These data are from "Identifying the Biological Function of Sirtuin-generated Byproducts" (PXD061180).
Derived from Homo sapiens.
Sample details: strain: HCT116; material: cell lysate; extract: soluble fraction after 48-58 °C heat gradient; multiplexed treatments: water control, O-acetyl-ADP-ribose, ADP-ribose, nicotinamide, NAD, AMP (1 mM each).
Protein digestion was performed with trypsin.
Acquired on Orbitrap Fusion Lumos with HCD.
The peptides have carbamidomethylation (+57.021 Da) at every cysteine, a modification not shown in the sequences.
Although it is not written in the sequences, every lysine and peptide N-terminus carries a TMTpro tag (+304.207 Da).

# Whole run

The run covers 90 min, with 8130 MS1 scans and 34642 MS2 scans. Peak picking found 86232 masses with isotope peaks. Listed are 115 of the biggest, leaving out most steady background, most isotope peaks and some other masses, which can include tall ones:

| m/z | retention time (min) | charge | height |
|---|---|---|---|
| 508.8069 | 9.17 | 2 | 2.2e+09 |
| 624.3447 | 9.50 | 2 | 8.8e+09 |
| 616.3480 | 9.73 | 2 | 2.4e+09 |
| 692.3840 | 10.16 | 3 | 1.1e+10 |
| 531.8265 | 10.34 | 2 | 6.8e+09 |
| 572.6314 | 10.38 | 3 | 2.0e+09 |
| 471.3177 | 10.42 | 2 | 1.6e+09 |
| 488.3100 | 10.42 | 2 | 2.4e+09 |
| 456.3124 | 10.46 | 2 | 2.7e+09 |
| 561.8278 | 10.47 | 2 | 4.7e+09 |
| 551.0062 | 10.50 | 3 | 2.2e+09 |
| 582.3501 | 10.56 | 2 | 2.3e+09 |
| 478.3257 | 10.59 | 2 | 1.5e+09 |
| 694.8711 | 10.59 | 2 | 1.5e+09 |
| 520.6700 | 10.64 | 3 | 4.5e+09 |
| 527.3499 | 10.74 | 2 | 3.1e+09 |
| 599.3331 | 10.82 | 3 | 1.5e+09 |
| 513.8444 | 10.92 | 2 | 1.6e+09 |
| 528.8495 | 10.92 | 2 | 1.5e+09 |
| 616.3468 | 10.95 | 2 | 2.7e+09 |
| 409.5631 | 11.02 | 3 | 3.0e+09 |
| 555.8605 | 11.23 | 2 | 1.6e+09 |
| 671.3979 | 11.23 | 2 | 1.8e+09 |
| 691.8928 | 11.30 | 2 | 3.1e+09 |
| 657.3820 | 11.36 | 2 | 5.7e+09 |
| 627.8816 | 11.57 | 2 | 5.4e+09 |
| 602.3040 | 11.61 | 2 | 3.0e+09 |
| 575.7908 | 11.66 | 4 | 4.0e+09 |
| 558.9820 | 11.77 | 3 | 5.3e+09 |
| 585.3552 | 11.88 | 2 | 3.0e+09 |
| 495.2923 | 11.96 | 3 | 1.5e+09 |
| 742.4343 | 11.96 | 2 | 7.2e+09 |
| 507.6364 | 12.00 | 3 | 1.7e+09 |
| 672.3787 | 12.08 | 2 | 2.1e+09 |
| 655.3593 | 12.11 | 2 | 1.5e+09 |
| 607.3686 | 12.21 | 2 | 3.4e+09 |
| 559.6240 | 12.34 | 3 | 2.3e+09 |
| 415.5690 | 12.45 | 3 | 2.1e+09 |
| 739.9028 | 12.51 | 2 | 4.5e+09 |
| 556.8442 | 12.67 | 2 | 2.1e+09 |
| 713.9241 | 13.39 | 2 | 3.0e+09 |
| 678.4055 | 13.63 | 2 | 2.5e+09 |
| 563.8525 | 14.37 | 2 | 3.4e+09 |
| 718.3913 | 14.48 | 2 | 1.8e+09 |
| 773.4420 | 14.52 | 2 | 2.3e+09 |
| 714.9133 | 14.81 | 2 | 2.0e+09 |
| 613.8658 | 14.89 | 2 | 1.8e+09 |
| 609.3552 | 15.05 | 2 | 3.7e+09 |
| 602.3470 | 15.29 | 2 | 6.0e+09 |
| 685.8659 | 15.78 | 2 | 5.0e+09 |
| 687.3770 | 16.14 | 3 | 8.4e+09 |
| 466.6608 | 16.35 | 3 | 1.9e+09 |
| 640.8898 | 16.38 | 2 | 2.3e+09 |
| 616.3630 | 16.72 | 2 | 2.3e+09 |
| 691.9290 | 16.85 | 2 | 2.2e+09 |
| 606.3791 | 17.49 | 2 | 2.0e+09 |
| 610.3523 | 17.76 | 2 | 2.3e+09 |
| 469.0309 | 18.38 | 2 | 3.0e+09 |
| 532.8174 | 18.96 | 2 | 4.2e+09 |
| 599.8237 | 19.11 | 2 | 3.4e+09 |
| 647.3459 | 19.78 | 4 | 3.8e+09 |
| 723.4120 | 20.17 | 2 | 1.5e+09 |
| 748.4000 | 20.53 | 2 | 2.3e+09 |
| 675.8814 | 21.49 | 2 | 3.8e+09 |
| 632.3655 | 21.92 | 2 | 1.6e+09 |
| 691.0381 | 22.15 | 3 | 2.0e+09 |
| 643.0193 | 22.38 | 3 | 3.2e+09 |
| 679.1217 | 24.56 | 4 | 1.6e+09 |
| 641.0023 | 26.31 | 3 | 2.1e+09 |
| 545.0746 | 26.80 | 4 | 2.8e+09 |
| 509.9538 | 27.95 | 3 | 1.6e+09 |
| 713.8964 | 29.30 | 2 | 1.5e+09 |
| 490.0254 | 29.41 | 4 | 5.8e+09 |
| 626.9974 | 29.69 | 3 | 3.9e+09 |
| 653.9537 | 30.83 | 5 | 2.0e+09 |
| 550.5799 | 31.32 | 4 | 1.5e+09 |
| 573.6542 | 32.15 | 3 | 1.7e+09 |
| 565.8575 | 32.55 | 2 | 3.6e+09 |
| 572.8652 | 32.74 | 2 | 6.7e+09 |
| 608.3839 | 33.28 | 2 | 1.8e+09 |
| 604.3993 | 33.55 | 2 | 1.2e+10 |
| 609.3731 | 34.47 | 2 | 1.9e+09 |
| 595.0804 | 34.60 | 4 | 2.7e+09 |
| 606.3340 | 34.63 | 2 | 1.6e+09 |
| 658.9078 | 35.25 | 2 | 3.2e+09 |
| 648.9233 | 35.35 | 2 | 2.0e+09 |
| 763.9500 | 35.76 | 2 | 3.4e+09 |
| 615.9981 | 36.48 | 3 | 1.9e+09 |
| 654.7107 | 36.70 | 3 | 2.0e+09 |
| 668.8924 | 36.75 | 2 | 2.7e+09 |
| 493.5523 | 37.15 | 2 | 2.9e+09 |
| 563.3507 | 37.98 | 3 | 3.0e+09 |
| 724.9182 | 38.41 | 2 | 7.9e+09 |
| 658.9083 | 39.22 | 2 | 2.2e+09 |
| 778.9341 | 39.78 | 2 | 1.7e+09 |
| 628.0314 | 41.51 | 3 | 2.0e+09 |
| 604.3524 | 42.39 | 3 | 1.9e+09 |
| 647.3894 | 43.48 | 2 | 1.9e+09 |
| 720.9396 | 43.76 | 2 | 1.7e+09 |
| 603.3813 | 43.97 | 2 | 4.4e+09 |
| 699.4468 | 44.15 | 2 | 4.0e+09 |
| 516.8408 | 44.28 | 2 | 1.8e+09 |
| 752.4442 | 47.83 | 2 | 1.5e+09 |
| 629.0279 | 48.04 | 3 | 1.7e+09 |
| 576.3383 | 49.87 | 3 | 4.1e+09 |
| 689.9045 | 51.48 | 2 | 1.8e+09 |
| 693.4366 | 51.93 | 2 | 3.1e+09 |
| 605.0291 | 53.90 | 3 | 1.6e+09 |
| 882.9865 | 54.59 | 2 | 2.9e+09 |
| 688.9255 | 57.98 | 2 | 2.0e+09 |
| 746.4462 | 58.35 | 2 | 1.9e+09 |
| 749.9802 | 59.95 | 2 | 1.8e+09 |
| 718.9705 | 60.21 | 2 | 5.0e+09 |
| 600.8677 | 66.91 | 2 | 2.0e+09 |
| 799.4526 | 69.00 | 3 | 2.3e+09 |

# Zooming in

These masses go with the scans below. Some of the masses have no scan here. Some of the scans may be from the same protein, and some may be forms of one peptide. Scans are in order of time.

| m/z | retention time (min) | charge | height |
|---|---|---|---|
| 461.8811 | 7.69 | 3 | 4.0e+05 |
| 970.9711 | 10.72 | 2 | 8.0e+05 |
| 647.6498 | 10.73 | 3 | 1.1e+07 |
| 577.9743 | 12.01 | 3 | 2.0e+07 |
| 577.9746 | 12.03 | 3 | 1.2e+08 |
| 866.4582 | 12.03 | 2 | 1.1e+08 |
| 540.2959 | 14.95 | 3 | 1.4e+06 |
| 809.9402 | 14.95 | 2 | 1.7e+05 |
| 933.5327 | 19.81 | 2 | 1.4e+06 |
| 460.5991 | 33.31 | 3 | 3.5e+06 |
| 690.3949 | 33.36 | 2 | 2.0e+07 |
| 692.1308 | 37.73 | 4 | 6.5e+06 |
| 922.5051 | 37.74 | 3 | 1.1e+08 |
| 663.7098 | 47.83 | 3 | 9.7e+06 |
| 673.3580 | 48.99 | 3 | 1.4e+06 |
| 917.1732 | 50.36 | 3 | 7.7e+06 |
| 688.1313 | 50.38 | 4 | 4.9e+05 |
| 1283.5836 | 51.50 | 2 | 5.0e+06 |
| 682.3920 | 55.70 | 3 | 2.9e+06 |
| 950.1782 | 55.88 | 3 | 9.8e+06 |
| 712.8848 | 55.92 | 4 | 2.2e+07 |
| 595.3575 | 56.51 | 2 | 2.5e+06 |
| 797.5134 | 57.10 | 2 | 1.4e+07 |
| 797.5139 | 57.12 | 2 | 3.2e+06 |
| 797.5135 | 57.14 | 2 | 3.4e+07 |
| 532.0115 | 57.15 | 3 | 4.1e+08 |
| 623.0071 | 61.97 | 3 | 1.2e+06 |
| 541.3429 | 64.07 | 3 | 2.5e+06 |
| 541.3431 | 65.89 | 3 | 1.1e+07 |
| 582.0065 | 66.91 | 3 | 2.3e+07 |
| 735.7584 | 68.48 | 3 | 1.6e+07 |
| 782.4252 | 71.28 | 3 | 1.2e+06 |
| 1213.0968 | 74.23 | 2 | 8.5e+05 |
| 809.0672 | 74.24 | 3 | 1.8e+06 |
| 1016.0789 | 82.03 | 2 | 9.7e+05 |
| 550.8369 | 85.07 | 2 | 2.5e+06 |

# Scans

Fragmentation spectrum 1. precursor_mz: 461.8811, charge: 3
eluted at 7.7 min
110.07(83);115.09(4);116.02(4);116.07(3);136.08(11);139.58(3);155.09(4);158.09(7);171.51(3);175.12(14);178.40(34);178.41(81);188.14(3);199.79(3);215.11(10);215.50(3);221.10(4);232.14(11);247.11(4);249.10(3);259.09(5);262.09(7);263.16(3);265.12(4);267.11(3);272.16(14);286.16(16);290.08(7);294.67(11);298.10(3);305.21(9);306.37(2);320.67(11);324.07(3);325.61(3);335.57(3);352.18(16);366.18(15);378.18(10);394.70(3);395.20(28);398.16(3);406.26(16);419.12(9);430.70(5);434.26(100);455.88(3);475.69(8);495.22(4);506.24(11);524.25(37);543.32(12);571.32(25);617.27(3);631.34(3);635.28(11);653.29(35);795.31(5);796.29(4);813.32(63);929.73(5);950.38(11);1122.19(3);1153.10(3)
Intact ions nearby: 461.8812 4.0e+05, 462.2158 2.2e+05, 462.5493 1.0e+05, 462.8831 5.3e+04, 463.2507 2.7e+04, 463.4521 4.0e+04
Best match: EHCEEYGR (confidence 0.99)
Source protein: RNA-splicing ligase RtcB homolog (RTCB, Q9Y3I0)
Identified fragments:
  434.26 b1
  110.07 immonium H
  813.32 y6
  524.25 y4
  653.29 y5
  395.20 y3
  571.32 b2
  286.16 b2++
  406.26 a1
  366.18 b3++
  175.12 y1
  543.32 a2
  232.14 y2
  136.08 immonium Y
  506.24 y4-H2O
  950.38 y7
  635.28 y5-H2O
  378.18 y3-NH3
  215.11 y2-NH3
  305.21 cleaved tag
  419.12 internal CEE
  475.69 y7++
  262.09 internal CE-CO
  158.09 y1-NH3
  290.08 internal CE
  430.70 b4++
  795.31 y6-H2O
  259.09 internal EE
  796.29 y6-NH3
  495.22 b5++
  398.16 y6-H2O++
  298.10 internal HC
  455.88 prec-H2O+++

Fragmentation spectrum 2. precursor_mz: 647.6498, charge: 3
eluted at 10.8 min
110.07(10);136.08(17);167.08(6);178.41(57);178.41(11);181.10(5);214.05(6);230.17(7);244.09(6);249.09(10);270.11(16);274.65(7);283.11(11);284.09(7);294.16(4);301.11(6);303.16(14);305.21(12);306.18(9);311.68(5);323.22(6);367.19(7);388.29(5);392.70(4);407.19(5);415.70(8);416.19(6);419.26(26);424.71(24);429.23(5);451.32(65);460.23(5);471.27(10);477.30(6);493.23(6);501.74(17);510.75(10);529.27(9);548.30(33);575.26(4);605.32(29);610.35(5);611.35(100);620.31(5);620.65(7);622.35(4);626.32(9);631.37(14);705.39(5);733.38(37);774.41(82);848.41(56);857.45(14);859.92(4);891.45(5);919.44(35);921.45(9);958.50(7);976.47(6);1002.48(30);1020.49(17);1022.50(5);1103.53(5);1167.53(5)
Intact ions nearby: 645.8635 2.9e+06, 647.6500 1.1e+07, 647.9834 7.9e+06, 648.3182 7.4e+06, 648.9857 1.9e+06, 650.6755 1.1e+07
Best match: NEGQDATM(ox)YCK (confidence 0.99)
Source protein: Neuroplastin (NPTN, Q9Y639)
Identified fragments:
  611.35 y2
  774.41 y3
  451.32 y1
  848.41 b5
  733.38 b4
  919.44 b6
  548.30 b2
  1002.48 b7-H2O
  605.32 b3
  419.26 b1
  136.08 immonium Y
  1020.49 b7
  857.45 y4-CH4SO
  305.21 cleaved tag
  249.09 internal TM(ox)
  921.45 y4
  306.18 y2++
  626.32 prec-CH4SO+++
  958.50 y5-CH4SO
  301.11 internal GQD
  244.09 internal QD
  705.39 a4
  891.45 a6
  1167.53 b8
  1103.53 b8-CH4SO
  1022.50 y5

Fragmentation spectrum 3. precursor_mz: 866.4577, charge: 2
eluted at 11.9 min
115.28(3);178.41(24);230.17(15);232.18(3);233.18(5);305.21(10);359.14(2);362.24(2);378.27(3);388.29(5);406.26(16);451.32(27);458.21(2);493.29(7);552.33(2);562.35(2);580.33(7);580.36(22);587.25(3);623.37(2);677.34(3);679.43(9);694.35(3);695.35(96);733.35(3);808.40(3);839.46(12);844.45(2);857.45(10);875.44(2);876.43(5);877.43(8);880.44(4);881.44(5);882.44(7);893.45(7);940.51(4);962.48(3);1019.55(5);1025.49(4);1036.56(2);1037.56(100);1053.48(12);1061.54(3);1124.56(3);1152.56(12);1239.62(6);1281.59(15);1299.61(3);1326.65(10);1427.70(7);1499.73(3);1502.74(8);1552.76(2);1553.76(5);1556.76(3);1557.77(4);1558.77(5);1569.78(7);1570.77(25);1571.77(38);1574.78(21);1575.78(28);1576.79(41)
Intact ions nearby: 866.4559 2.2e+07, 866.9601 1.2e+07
Best match: TSSDPTCVEK (confidence 0.99)
Source protein: Exportin-1 (XPO1, O14980)
Identified fragments:
  1037.56 y6
  695.35 b4
  451.32 y1
  580.36 y2
  406.26 b1
  1281.59 b9
  839.46 y4
  1053.48 b7
  1152.56 b8
  857.45 prec-H2O++
  1326.65 y9
  305.21 cleaved tag
  679.43 y3
  893.45 b6
  580.33 b3
  493.29 b2
  1239.62 y8
  1019.55 y6-H2O
  940.51 y5
  1025.49 a7
  1124.56 a8
  677.34 b4-H2O
  587.25 internal PTCVE
  378.27 a1
  552.33 a3
  875.44 b6-H2O
  562.35 y2-H2O
  359.14 internal PTC
  458.21 internal PTCV

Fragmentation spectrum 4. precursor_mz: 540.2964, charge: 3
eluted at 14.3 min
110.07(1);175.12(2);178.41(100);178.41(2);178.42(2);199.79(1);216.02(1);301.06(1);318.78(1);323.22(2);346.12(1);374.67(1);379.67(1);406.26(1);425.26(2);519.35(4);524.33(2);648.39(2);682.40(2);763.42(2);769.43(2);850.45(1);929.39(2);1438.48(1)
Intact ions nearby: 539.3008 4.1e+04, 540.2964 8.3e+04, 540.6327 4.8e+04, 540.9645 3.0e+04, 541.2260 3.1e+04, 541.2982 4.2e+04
Best match: TLEDSSGTVLHR (confidence 0.99)
Source protein: Angiomotin-like protein 2 (AMOTL2, Q9Y2J4)
Identified fragments:
  519.35 b2
  763.42 b4
  648.39 b3
  175.12 y1
  524.33 y4
  682.40 y6
  769.43 y7
  425.26 y3
  850.45 b5
  110.07 immonium H
  406.26 b1

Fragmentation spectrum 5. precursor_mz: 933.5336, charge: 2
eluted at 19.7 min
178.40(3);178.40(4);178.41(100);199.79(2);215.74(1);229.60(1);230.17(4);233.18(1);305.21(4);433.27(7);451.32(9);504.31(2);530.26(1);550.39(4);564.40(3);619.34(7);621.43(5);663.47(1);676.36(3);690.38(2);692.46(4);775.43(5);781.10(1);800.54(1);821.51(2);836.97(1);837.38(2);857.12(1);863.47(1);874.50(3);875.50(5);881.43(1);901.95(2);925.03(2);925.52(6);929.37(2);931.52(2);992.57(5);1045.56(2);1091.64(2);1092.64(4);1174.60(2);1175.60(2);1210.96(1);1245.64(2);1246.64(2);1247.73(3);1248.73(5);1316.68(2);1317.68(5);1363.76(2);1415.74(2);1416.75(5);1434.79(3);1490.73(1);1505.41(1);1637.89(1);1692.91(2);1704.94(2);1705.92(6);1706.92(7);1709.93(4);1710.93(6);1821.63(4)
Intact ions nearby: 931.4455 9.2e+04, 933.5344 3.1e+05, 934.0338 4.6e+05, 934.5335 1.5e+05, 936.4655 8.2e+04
Best match: QAN(deam)GVVGNEAAVK (confidence 0.99)
Source protein: Translocation protein SEC63 homolog (SEC63, Q9UGP8)
Identified fragments:
  451.32 y1
  433.27 b1
  619.34 b3
  775.43 b5
  621.43 y3
  992.57 y7
  550.39 y2
  692.46 y4
  305.21 cleaved tag
  874.50 b6
  676.36 b4
  1247.73 y10
  925.03 prec-NH3++
  1175.60 b9 isotope
  504.31 b2
  1316.68 b11
  1091.64 y8
  1246.64 b10 isotope
  1174.60 b9
  1245.64 b10
  1045.56 b8
  1415.74 b12
  931.52 b7
  821.51 y5

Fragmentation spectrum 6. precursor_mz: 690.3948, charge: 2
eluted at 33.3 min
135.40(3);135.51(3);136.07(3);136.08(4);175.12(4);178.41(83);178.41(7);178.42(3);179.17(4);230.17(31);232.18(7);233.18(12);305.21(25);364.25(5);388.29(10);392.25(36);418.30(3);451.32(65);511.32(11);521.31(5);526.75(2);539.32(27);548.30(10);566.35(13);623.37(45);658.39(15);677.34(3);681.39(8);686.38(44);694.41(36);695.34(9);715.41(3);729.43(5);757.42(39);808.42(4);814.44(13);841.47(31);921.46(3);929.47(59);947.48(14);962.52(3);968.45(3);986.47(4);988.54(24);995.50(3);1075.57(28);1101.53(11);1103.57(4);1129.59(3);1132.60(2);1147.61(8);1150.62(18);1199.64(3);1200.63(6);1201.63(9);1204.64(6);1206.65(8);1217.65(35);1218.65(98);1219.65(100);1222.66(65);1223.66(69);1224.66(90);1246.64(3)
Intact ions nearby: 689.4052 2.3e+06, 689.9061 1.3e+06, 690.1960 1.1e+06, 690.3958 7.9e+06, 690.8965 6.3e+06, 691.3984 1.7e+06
Best match: SFFAGDK (confidence 0.99)
Source protein: ERO1-like protein alpha (ERO1A, Q96HE7)
Identified fragments:
  451.32 y1
  929.47 b6
  623.37 y3
  686.38 b3
  757.42 b4
  392.25 b1
  694.41 y4
  841.47 y5
  539.32 b2
  305.21 cleaved tag
  988.54 y6
  658.39 a3
  814.44 b5
  566.35 y2
  511.32 a2
  681.39 prec-H2O++
  364.25 a1
  729.43 a4
  521.31 b2-H2O

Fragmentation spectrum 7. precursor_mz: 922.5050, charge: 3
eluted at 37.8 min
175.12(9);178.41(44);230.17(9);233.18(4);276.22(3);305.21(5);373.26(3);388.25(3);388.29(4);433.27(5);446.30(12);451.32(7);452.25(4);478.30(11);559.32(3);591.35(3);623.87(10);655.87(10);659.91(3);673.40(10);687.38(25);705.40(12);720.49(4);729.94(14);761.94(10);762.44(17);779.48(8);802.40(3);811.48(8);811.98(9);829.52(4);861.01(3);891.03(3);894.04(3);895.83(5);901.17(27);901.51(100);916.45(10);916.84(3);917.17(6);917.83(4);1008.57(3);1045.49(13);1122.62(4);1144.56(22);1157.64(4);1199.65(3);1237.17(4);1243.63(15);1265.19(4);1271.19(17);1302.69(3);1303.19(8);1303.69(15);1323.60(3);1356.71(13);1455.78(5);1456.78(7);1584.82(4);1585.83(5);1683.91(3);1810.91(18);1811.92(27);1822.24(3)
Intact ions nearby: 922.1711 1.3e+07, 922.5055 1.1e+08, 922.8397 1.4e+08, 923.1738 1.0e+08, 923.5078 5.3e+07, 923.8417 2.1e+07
Best match: M(ox)AKPEEVLVVENDQGEVVR (confidence 0.99)
Source protein: Exportin-1 (XPO1, O14980)
Identified fragments:
  901.17 prec-CH4SO+++
  1811.92 y16 isotope
  687.38 y6
  1144.56 y10
  1810.91 y16
  762.44 b8++ isotope
  1243.63 y11
  1356.71 y12
  1045.49 y9
  705.40 b7++
  478.30 b3++
  761.94 b8++
  916.45 y8
  655.87 b6++
  811.98 b9++ isotope
  175.12 y1
  811.48 b9++
  1456.78 y13 isotope
  917.17 prec-NH3+++ isotope
  1455.78 y13
  305.21 cleaved tag
  1585.83 y14 isotope
  1584.82 y14
  1157.64 y18++
  452.25 b1
  373.26 y3
  591.35 b5++
  861.01 b10++
  559.32 y5
  802.40 y7
  916.84 prec-NH3+++

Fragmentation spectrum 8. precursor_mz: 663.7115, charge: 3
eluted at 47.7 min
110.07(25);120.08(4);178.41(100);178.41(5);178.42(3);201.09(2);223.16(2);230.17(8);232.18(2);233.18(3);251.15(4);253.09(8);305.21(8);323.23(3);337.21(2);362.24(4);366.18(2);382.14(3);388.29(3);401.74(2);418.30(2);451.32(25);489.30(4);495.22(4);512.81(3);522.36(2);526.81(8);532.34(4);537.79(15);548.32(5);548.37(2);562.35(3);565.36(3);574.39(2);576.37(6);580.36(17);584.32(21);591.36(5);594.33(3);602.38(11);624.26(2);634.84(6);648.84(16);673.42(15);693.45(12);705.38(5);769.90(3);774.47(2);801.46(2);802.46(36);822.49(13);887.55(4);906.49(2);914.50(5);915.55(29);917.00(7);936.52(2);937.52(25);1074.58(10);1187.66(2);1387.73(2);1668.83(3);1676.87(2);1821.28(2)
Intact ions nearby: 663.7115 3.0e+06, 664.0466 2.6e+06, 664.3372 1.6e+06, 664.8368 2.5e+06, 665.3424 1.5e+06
Best match: PSLAELHDELEK (confidence 0.99)
Source protein: Solute carrier family 12 member 2 (SLC12A2, P55011)
Identified fragments:
  802.46 b5
  915.55 b6
  451.32 y1
  110.07 immonium H
  937.52 y5
  584.32 b8++
  580.36 y2
  648.84 b9++
  673.42 b4
  537.79 y6++
  822.49 y4
  693.45 y3
  602.38 b3
  1074.58 y6
  526.81 b7++
  253.09 internal HD
  305.21 cleaved tag
  705.38 b10++
  887.55 a6
  251.15 internal LH
  495.22 internal ELHD
  489.30 b2
  382.14 internal HDE
  562.35 y2-H2O
  769.90 b11++
  594.33 y7++
  1387.73 y9
  774.47 a5
  1187.66 y7
  366.18 internal LHD
  223.16 internal LH-CO
  201.09 internal AE
  574.39 a3

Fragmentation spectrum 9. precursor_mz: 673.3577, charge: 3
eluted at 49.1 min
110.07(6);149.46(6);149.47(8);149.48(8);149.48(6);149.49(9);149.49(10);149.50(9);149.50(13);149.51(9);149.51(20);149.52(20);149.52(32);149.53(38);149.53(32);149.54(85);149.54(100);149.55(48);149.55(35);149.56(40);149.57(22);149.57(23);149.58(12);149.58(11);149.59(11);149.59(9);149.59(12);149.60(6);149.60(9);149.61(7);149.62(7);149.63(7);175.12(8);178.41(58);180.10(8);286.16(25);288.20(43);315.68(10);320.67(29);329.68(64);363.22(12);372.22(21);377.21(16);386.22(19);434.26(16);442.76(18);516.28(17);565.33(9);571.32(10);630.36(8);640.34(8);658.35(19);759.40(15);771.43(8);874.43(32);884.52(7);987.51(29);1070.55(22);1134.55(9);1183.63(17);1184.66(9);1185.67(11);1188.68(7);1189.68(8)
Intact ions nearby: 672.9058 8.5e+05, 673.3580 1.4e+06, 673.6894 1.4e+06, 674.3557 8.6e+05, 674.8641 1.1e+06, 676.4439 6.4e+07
Best match: EHSILM(ox)IDEINDIR (confidence 0.99)
Source protein: Solute carrier family 12 member 2 (SLC12A2, P55011)
Identified fragments:
  329.68 b3++
  288.20 y2
  874.43 y7
  987.51 y8
  320.67 b3-H2O++
  286.16 b2++
  1070.55 y9-CH4SO
  386.22 b4++
  658.35 b3
  442.76 b5++
  1183.63 y10-CH4SO
  516.28 b6++
  377.21 b4-H2O++
  434.26 b1
  759.40 y6
  571.32 b2
  315.68 y5++
  1134.55 y9
  630.36 y5
  771.43 b4
  640.34 b3-H2O
  175.12 y1
  884.52 b5
  110.07 immonium H

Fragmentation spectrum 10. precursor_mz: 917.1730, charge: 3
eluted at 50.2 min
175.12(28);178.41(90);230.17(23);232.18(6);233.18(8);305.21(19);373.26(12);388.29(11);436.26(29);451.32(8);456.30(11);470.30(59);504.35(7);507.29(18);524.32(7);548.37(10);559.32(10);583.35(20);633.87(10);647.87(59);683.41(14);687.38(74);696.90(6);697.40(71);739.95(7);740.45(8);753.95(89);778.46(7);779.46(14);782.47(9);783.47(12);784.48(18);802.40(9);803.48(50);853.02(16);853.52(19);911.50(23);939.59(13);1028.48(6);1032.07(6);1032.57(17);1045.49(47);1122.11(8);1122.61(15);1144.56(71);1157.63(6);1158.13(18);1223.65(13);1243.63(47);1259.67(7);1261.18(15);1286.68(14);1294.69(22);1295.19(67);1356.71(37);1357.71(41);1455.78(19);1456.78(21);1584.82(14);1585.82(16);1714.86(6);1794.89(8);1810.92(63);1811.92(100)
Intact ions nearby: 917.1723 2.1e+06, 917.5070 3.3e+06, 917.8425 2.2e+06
Compared with scan 7, the neutral mass is about 16.00 Da lighter. Shared peaks include that scan's y9, y10, y11, y12, y13, y14, y16 and y18++. Moved by the same mass, divided by the ion's charge: scan 7's b1 to 436.26, b3++ to 470.30, b5++ to 583.35, b6++ to 647.87, b7++ to 697.40.
Best match: MAKPEEVLVVENDQGEVVR (confidence 0.99)
Source protein: Exportin-1 (XPO1, O14980)
Identified fragments:
  1811.92 y16 isotope
  753.95 b8++
  687.38 y6
  1144.56 y10
  697.40 b7++
  1810.92 y16
  470.30 b3++
  647.87 b6++
  803.48 b9++
  1243.63 y11
  1045.49 y9
  1357.71 y12 isotope
  1356.71 y12
  436.26 b1
  175.12 y1
  911.50 prec-NH3+++
  1456.78 y13 isotope
  583.35 b5++
  305.21 cleaved tag
  853.52 b10++ isotope
  1455.78 y13
  507.29 b2
  1585.82 y14 isotope
  853.02 b10++
  1122.61 y17++ isotope
  1584.82 y14
  939.59 b3
  373.26 y3
  559.32 y5
  802.40 y7
  1122.11 y17++
  504.35 internal AK
  1157.63 y18++
  1032.07 b13++

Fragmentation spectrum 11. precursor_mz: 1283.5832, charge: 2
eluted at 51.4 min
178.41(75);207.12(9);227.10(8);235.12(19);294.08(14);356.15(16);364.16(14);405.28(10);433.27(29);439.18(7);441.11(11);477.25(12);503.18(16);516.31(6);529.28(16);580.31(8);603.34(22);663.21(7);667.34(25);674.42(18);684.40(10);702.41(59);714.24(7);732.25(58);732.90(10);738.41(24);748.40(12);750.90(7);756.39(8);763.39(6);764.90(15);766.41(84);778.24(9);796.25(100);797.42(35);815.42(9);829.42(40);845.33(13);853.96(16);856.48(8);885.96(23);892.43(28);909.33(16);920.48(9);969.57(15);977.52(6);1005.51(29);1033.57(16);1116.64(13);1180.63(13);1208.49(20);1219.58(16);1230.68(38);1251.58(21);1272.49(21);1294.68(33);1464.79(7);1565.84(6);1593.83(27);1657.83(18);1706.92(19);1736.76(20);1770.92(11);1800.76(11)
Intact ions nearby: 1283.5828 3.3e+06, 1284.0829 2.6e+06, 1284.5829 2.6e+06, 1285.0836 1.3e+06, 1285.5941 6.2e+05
Best match: QM(ox)SVPGIFNPHEIPEEM(ox)CD (confidence 0.99)
Source protein: Exportin-1 (XPO1, O14980)
Identified fragments:
  796.25 y6
  766.41 b4
  702.41 b4-CH4SO
  732.25 y6-CH4SO
  829.42 b12++
  1230.68 b9-CH4SO
  1294.68 b9
  433.27 b1
  1593.83 b12-CH4SO
  667.34 b3
  738.41 a4
  885.96 b13++
  603.34 b3-CH4SO
  1272.49 y10
  1251.58 prec-CH4SO++
  1208.49 y10-CH4SO
  1736.76 y15-CH4SO
  1706.92 b13-CH4SO
  235.12 internal PH
  1657.83 b12
  1033.57 b7
  503.18 internal PEEM(ox)
  909.33 y7
  356.15 internal PEE
  529.28 internal PGIFN
  764.90 b11++
  969.57 b7-CH4SO
  294.08 y2
  364.16 internal PHE
  845.33 y7-CH4SO
  1180.63 b8
  1116.64 b8-CH4SO
  748.40 b4-H2O
  477.25 internal PHEI
  1800.76 y15
  441.11 y3
  1770.92 b13
  405.28 a1
  778.24 y6-H2O
  920.48 b6
  207.12 internal PH-CO
  756.39 b11-NH3++
  856.48 b6-CH4SO
  227.10 internal PE
  580.31 b2
  1464.79 b11-CH4SO
  663.21 internal PEEM(ox)C
  516.31 b2-CH4SO

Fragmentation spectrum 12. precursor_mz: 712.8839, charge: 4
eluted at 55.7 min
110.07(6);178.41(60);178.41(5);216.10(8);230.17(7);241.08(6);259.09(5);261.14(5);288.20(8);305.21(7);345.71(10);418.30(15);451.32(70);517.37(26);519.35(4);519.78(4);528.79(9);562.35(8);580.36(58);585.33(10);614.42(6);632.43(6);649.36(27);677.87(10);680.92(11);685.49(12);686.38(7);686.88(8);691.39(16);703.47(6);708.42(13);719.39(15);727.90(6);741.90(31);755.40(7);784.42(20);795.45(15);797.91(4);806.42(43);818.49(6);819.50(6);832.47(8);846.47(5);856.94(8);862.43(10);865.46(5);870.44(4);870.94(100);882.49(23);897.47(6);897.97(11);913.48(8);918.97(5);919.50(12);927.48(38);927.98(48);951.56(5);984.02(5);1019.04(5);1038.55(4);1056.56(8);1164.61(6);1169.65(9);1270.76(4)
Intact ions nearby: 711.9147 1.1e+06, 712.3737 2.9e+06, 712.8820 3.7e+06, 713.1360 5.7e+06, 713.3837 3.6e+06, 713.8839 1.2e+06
Best match: EGLDISHLQGQEELLSSQEK (confidence 0.99)
Source protein: Solute carrier family 12 member 2 (SLC12A2, P55011)
Identified fragments:
  870.94 b13++
  451.32 y1
  580.36 y2
  927.98 b14++ isotope
  806.42 b12++
  927.48 b14++
  741.90 b11++
  649.36 b9++
  882.49 y5
  691.39 y3-NH3
  795.45 y4
  719.39 b4
  708.42 y3
  919.50 b6
  677.87 b10++
  585.33 b8++
  862.43 b13-NH3++
  345.71 y3-H2O++
  528.79 b7++
  1169.65 b8
  216.10 internal SQ
  1056.56 b7
  562.35 y2-H2O
  832.47 b5
  305.21 cleaved tag
  110.07 immonium H
  241.08 internal EE-H2O
  918.97 b14-NH3++
  259.09 internal EE
  865.46 y5-NH3
  984.02 b15++
  1019.04 b16-NH3++
  1038.55 b7-H2O
  519.78 b7-H2O++
  797.91 b12-NH3++

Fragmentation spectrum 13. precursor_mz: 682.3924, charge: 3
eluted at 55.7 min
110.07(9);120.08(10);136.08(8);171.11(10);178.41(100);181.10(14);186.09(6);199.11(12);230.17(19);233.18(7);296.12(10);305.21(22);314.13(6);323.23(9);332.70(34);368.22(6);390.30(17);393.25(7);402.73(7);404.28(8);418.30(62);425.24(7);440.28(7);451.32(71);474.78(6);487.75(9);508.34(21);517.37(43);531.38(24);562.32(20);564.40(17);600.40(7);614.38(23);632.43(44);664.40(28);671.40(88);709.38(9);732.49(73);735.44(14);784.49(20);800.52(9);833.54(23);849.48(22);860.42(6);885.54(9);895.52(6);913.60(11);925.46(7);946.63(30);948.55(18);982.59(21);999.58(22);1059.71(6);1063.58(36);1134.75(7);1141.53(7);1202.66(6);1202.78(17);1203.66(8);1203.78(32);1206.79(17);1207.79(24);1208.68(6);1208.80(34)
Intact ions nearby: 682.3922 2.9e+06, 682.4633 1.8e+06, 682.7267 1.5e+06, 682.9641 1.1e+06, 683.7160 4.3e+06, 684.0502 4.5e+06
Best match: LVM(ox)ANVDPTIGYK (confidence 0.99)
Source protein: Short/branched chain specific acyl-CoA dehydrogenase, mitochondrial (ACADSB, P45954)
Identified fragments:
  671.40 y3
  451.32 y1
  418.30 b1
  517.37 b2
  1063.58 b7
  664.40 b3
  614.38 y2
  305.21 cleaved tag
  849.48 b5
  999.58 b7-CH4SO
  982.59 y6
  784.49 y4
  948.55 b6
  390.30 a1
  735.44 b4
  296.12 internal DPT-H2O
  885.54 y5
  136.08 immonium Y
  600.40 b3-CH4SO
  314.13 internal DPT

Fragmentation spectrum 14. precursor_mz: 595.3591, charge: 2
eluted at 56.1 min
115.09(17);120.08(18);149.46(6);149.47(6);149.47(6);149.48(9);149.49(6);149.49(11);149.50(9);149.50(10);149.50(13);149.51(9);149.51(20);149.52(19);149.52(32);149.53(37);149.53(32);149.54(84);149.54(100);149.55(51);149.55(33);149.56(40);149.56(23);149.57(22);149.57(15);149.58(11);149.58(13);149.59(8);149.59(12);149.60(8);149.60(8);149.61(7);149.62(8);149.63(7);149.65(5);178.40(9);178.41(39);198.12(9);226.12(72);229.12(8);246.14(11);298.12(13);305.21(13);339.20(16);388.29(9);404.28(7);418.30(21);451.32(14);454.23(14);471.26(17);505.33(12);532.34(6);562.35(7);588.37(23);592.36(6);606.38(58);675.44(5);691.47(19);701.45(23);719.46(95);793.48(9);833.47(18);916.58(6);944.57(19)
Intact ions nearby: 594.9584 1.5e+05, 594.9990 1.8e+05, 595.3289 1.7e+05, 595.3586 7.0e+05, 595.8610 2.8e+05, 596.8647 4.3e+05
Best match: ISTLPQLN (confidence 0.95)
Source protein: G2/mitotic-specific cyclin-B1 (CCNB1, P14635)
Identified fragments:
  719.46 b4
  606.38 b3
  701.45 b4-H2O
  588.37 b3-H2O
  418.30 b1
  691.47 a4
  944.57 b6
  471.26 y4
  339.20 internal LPQ
  454.23 y4-NH3
  305.21 cleaved tag
  505.33 b2
  246.14 y2
  229.12 y2-NH3
  916.58 a6

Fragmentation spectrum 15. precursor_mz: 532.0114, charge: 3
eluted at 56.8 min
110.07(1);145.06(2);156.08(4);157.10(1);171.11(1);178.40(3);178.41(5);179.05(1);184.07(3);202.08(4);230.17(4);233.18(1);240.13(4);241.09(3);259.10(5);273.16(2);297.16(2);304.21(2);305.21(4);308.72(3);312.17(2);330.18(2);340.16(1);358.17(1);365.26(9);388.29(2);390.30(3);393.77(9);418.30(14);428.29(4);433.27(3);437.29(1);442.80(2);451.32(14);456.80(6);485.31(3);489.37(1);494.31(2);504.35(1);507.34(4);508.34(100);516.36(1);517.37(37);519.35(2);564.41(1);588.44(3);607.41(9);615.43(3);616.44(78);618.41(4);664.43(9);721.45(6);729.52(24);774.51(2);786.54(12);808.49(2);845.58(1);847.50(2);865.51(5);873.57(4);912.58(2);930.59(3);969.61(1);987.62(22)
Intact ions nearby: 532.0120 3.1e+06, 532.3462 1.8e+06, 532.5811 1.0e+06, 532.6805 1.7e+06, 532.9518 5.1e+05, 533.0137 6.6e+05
Best match: LVVLGSGGVGK (confidence 0.99)
Source protein: Ras-related protein Rap-1b (RAP1B, P61224) (or a close relative)
Identified fragments:
  508.34 y2
  616.44 b3
  517.37 b2
  729.52 b4
  987.62 b8
  451.32 y1
  418.30 b1
  786.54 b5
  607.41 y3
  664.43 y4
  721.45 y5
  259.10 internal GSGG
  865.51 y7
  873.57 b6
  305.21 cleaved tag
  202.08 internal GSG
  930.59 b7
  184.07 internal GSG-H2O
  588.44 a3
  390.30 a1
  808.49 y6
  145.06 internal GS
  304.21 y3++
  912.58 b7-H2O
  847.50 y7-H2O
  969.61 b8-H2O
  489.37 a2
  157.10 internal GV
  171.11 internal LG
  845.58 a6

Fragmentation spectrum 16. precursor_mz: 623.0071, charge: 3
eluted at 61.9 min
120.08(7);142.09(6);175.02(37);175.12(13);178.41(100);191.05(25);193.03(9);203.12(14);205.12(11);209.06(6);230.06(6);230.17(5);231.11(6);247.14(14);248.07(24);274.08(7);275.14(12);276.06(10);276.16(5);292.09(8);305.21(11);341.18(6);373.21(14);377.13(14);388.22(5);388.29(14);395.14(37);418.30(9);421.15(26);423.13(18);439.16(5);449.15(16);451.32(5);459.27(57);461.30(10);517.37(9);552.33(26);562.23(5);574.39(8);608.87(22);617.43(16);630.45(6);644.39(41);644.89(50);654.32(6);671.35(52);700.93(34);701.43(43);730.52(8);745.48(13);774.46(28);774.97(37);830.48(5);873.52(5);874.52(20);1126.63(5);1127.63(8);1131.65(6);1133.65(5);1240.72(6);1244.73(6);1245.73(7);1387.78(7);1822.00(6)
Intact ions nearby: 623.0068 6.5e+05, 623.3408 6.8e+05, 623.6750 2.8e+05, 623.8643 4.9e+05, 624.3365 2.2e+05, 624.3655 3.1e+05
Best match: unassigned

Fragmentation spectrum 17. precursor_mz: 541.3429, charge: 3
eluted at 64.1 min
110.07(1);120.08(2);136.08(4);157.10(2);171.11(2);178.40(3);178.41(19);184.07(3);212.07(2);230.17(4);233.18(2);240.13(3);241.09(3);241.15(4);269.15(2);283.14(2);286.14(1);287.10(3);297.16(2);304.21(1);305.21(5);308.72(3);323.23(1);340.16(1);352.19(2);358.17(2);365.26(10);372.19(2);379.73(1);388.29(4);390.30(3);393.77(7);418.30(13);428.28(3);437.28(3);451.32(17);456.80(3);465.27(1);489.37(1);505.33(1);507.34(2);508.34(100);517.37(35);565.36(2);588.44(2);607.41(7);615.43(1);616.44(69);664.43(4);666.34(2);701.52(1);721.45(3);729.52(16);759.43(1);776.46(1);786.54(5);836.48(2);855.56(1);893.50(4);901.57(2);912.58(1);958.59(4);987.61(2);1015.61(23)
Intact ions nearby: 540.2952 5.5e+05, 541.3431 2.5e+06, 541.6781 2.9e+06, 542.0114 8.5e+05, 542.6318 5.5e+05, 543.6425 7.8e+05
Against scan 15, the neutral mass is about 27.99 Da heavier. The peaks in common include scan 15's b4, b5, y1, y2, y3, y3++, y4 and y5. Moved by the same mass: scan 15's b6 to 901.57, b7 to 958.59, b8 to 1015.61, y6 to 836.48, y7 to 893.50.
Best match: LVVLGS(fo)GGVGK (confidence 0.90)
Source protein: Ras-related protein Rap-1b (RAP1B, P61224) (or a close relative)
Identified fragments:
  508.34 y2
  616.44 b3
  517.37 b2
  1015.61 b8
  451.32 y1
  729.52 b4
  418.30 b1
  607.41 y3
  786.54 b5
  305.21 cleaved tag
  958.59 b7
  664.43 y4
  893.50 y7
  390.30 a1
  721.45 y5
  287.10 internal GS(fo)GG
  588.44 a3
  901.57 b6
  157.10 internal GV
  836.48 y6
  987.61 a8
  171.11 internal LG
  489.37 a2
  286.14 internal LGS(fo)
  701.52 a4
  304.21 y3++

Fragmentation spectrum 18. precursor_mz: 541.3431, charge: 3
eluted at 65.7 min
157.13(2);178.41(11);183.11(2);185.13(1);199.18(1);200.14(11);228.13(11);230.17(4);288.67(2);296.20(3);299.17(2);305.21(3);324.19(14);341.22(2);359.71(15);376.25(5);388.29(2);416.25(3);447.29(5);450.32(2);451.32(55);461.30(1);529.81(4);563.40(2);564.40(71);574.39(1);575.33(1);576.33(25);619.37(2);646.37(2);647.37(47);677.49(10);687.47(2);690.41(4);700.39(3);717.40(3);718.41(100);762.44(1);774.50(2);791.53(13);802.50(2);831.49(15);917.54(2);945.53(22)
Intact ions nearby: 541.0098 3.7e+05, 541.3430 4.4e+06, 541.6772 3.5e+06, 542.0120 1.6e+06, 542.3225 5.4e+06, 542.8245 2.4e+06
Best match: AAEAAINILK (confidence 0.99)
Source protein: Interferon-inducible double-stranded RNA-dependent protein kinase activator A (PRKRA, O75569)
Identified fragments:
  718.41 b5
  564.40 y2
  451.32 y1
  647.37 b4
  576.33 b3
  945.53 b7
  831.49 b6
  791.53 y4
  228.13 internal IN
  200.14 internal IN-CO
  677.49 y3
  447.29 b2
  376.25 b1
  690.41 a5
  700.39 b5-H2O
  305.21 cleaved tag
  299.17 internal AIN
  157.13 internal AI-CO
  774.50 y4-NH3
  619.37 a4
  917.54 a7
  341.22 internal INI
  185.13 internal AI

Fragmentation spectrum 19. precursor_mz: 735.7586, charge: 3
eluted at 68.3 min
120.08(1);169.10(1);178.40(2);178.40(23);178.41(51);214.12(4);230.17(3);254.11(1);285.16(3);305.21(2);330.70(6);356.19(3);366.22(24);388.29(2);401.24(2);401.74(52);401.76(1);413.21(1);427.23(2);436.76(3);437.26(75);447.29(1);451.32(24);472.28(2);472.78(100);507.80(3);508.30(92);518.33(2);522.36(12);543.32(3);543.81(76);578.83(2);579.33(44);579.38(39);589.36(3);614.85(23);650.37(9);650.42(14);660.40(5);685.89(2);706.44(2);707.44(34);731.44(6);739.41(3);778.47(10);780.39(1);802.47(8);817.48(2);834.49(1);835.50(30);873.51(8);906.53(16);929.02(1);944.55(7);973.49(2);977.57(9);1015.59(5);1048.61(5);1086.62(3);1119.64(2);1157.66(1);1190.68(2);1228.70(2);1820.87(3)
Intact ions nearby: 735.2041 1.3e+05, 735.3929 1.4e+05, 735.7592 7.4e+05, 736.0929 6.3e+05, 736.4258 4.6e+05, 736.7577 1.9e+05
Best match: AAAAAAAAAAAAAAAGAGAGAK (confidence 0.99)
Source protein: Solute carrier family 12 member 2 (SLC12A2, P55011)
Identified fragments:
  579.38 y3
  707.44 y5
  835.50 y7
  451.32 y1
  906.53 y8
  650.42 y4
  522.36 y2
  778.47 y6
  977.57 y9
  802.47 b7
  873.51 b8
  944.55 b9
  731.44 b6
  1048.61 y10
  660.40 b5
  1015.59 b10
  214.12 internal AAA
  285.16 internal AAAA
  589.36 b4
  1086.62 b11
  1190.68 y12
  1119.64 y11
  305.21 cleaved tag
  1228.70 b13
  518.33 b3
  1157.66 b12
  447.29 b2

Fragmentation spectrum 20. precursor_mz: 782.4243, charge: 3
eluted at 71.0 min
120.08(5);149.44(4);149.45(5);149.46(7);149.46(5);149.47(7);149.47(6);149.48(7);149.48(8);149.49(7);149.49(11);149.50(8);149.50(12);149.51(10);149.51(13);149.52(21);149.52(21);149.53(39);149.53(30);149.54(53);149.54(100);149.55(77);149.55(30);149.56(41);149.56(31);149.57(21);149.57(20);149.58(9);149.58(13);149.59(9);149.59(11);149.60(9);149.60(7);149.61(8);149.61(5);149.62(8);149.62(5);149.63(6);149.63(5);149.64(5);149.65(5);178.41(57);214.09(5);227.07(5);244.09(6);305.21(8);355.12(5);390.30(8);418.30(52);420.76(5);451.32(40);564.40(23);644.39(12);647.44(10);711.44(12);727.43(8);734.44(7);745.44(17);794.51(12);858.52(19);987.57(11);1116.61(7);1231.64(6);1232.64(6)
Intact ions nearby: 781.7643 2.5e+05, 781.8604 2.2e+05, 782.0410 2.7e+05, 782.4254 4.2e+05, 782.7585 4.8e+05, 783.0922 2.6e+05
Best match: IPETLEEDQQFM(ox)LK (confidence 0.99)
Source protein: Translocation protein SEC63 homolog (SEC63, Q9UGP8)
Identified fragments:
  418.30 b1
  451.32 y1
  564.40 y2
  745.44 b4
  794.51 y4-CH4SO
  644.39 b3
  711.44 y3
  987.57 b6
  647.44 y3-CH4SO
  390.30 a1
  727.43 b4-H2O
  305.21 cleaved tag
  1116.61 b7
  1232.64 b8 isotope
  1231.64 b8
  120.08 immonium F

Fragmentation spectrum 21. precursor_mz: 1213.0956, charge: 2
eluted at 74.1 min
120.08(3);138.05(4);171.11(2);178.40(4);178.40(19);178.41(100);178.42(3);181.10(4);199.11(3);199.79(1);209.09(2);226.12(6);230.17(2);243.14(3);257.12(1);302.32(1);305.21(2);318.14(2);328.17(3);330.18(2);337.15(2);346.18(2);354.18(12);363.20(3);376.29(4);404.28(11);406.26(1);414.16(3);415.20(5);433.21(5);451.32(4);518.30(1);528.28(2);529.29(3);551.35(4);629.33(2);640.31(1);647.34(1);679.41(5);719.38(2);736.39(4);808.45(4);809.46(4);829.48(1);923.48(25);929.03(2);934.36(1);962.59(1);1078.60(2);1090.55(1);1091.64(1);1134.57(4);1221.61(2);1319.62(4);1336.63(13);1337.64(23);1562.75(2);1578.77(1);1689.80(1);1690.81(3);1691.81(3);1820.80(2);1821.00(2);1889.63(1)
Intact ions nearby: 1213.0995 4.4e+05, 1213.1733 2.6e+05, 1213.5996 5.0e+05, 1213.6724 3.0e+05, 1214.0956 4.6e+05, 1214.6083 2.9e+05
Best match: VFQEDPNSDPQQPTFSLTA (confidence 0.99)
Source protein: Probable cytosolic iron-sulfur protein assembly protein CIAO1 (CIAO1, O76071)
Identified fragments:
  923.48 b5
  1336.63 b9
  354.18 internal PQQ
  404.28 b1
  679.41 b3
  433.21 internal PTFS
  808.45 b4
  551.35 b2
  1134.57 b7
  736.39 y7
  376.29 a1
  414.16 internal DPNS
  120.08 immonium F
  1691.81 b12 2nd isotope
  328.17 internal PTF-H2O
  1690.81 b12 isotope
  346.18 internal PTF
  305.21 cleaved tag
  1221.61 b8
  1689.80 b12
  647.34 internal PTFSLT

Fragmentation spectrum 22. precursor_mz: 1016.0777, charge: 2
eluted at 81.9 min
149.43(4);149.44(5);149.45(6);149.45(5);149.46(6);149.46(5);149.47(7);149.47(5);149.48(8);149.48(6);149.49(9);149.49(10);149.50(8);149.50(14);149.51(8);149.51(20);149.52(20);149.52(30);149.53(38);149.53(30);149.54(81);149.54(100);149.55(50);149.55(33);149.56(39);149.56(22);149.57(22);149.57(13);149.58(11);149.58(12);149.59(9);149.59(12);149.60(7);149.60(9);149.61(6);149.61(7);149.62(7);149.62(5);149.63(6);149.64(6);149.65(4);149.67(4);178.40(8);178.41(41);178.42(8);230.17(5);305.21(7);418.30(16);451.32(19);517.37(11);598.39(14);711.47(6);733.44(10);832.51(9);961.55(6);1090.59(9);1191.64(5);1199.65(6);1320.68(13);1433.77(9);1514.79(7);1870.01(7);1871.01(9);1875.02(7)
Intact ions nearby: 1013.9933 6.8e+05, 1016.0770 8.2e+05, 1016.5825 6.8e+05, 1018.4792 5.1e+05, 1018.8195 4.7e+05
Best match: LVSEVEETEIFK (confidence 0.90)
Source protein: Exportin-1 (XPO1, O14980)
Identified fragments:
  451.32 y1
  418.30 b1
  598.39 y2
  1320.68 b9
  517.37 b2
  733.44 b4
  832.51 b5
  1433.77 b10
  1090.59 b7
  1514.79 y10
  305.21 cleaved tag
  961.55 b6
  1199.65 y7
  711.47 y3
  1191.64 b8

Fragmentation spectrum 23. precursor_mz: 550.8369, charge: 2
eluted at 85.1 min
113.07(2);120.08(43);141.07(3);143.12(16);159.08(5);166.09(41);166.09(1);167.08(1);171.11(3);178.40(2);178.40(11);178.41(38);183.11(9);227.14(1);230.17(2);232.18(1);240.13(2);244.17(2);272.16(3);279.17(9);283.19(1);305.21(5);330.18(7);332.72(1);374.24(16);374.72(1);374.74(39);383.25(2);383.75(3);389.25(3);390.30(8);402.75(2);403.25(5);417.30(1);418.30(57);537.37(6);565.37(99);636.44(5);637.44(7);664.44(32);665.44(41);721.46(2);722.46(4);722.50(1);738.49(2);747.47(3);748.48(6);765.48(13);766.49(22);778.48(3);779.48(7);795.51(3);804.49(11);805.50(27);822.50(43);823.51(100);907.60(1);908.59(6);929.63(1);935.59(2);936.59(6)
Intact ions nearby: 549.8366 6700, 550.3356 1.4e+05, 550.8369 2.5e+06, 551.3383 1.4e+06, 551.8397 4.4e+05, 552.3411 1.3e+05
Best match: LFVTGLF (confidence 0.99)
Source protein: Exportin-1 (XPO1, O14980)
Identified fragments:
  565.37 b2
  418.30 b1
  120.08 immonium F
  822.50 b5
  166.09 y1
  664.44 b3
  143.12 internal GL-CO
  765.48 b4
  804.49 b5-H2O
  279.17 y2
  390.30 a1
  537.37 a2
  636.44 a3
  159.08 internal TG
  305.21 cleaved tag
  141.07 internal TG-H2O
  171.11 internal GL
  747.47 b4-H2O
  272.16 internal TGL
  935.59 b6
  907.60 a6

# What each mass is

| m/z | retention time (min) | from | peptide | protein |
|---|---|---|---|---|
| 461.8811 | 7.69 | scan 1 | EHCEEYGR | RTCB |
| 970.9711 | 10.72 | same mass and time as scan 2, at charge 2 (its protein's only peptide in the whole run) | NEGQDATM(ox)YCK | NPTN (rests on one peptide) |
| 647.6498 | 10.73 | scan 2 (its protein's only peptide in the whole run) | NEGQDATM(ox)YCK | NPTN (rests on one peptide) |
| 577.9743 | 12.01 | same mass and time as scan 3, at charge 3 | TSSDPTCVEK | XPO1 |
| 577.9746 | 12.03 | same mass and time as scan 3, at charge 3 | TSSDPTCVEK | XPO1 |
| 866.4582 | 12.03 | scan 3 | TSSDPTCVEK | XPO1 |
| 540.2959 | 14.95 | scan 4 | TLEDSSGTVLHR | AMOTL2 |
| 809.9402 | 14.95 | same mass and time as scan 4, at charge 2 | TLEDSSGTVLHR | AMOTL2 |
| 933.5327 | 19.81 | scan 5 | QAN(deam)GVVGNEAAVK | SEC63 |
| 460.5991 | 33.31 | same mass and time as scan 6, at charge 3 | SFFAGDK | ERO1A |
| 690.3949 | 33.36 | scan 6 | SFFAGDK | ERO1A |
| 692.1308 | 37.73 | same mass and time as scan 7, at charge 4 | M(ox)AKPEEVLVVENDQGEVVR | XPO1 |
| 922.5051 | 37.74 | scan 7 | M(ox)AKPEEVLVVENDQGEVVR | XPO1 |
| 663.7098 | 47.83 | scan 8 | PSLAELHDELEK | SLC12A2 |
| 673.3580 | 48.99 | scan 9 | EHSILM(ox)IDEINDIR | SLC12A2 |
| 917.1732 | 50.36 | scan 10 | MAKPEEVLVVENDQGEVVR | XPO1 |
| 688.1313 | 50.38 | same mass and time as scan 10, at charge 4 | MAKPEEVLVVENDQGEVVR | XPO1 |
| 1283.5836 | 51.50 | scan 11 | QM(ox)SVPGIFNPHEIPEEM(ox)CD | XPO1 |
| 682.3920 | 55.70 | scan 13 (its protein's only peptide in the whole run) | LVM(ox)ANVDPTIGYK | ACADSB (rests on one peptide) |
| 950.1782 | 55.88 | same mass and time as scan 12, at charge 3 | EGLDISHLQGQEELLSSQEK | SLC12A2 |
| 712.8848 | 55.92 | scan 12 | EGLDISHLQGQEELLSSQEK | SLC12A2 |
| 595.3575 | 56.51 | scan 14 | ISTLPQLN | CCNB1 |
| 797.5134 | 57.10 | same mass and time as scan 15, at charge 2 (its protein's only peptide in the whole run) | LVVLGSGGVGK | RAP1B (or a close relative) (rests on one peptide) |
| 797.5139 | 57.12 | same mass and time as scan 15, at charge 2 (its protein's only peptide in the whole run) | LVVLGSGGVGK | RAP1B (or a close relative) (rests on one peptide) |
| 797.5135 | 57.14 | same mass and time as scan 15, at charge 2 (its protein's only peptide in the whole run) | LVVLGSGGVGK | RAP1B (or a close relative) (rests on one peptide) |
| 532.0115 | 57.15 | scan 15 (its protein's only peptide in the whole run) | LVVLGSGGVGK | RAP1B (or a close relative) (rests on one peptide) |
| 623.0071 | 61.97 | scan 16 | no label | - |
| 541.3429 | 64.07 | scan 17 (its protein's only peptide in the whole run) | LVVLGS(fo)GGVGK | RAP1B (or a close relative) (rests on one peptide) |
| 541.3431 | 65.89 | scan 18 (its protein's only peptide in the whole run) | AAEAAINILK | PRKRA (rests on one peptide) |
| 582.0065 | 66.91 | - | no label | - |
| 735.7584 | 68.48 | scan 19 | AAAAAAAAAAAAAAAGAGAGAK | SLC12A2 |
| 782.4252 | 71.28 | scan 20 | IPETLEEDQQFM(ox)LK | SEC63 |
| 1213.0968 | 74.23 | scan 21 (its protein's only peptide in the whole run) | VFQEDPNSDPQQPTFSLTA | CIAO1 (rests on one peptide) |
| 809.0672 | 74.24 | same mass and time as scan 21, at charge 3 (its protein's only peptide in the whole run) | VFQEDPNSDPQQPTFSLTA | CIAO1 (rests on one peptide) |
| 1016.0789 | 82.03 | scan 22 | LVSEVEETEIFK | XPO1 |
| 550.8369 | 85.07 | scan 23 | LFVTGLF | XPO1 |

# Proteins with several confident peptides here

- Scans 3, 7, 10, 11, 22 and 23: 5 peptides of Exportin-1 (XPO1, O14980). These scans cover residues 113-122, 356-367, 424-442, 996-1002 and 1053-1071 of its 1071 residues.
- Scans 5 and 20: 2 peptides of Translocation protein SEC63 homolog (SEC63, Q9UGP8). These scans cover residues 314-327 and 551-563 of its 760 residues.
- Scans 8, 9, 12 and 19: 4 peptides of Solute carrier family 12 member 2 (SLC12A2, P55011). These scans cover residues 93-114, 241-252, 397-410 and 924-943 of its 1212 residues.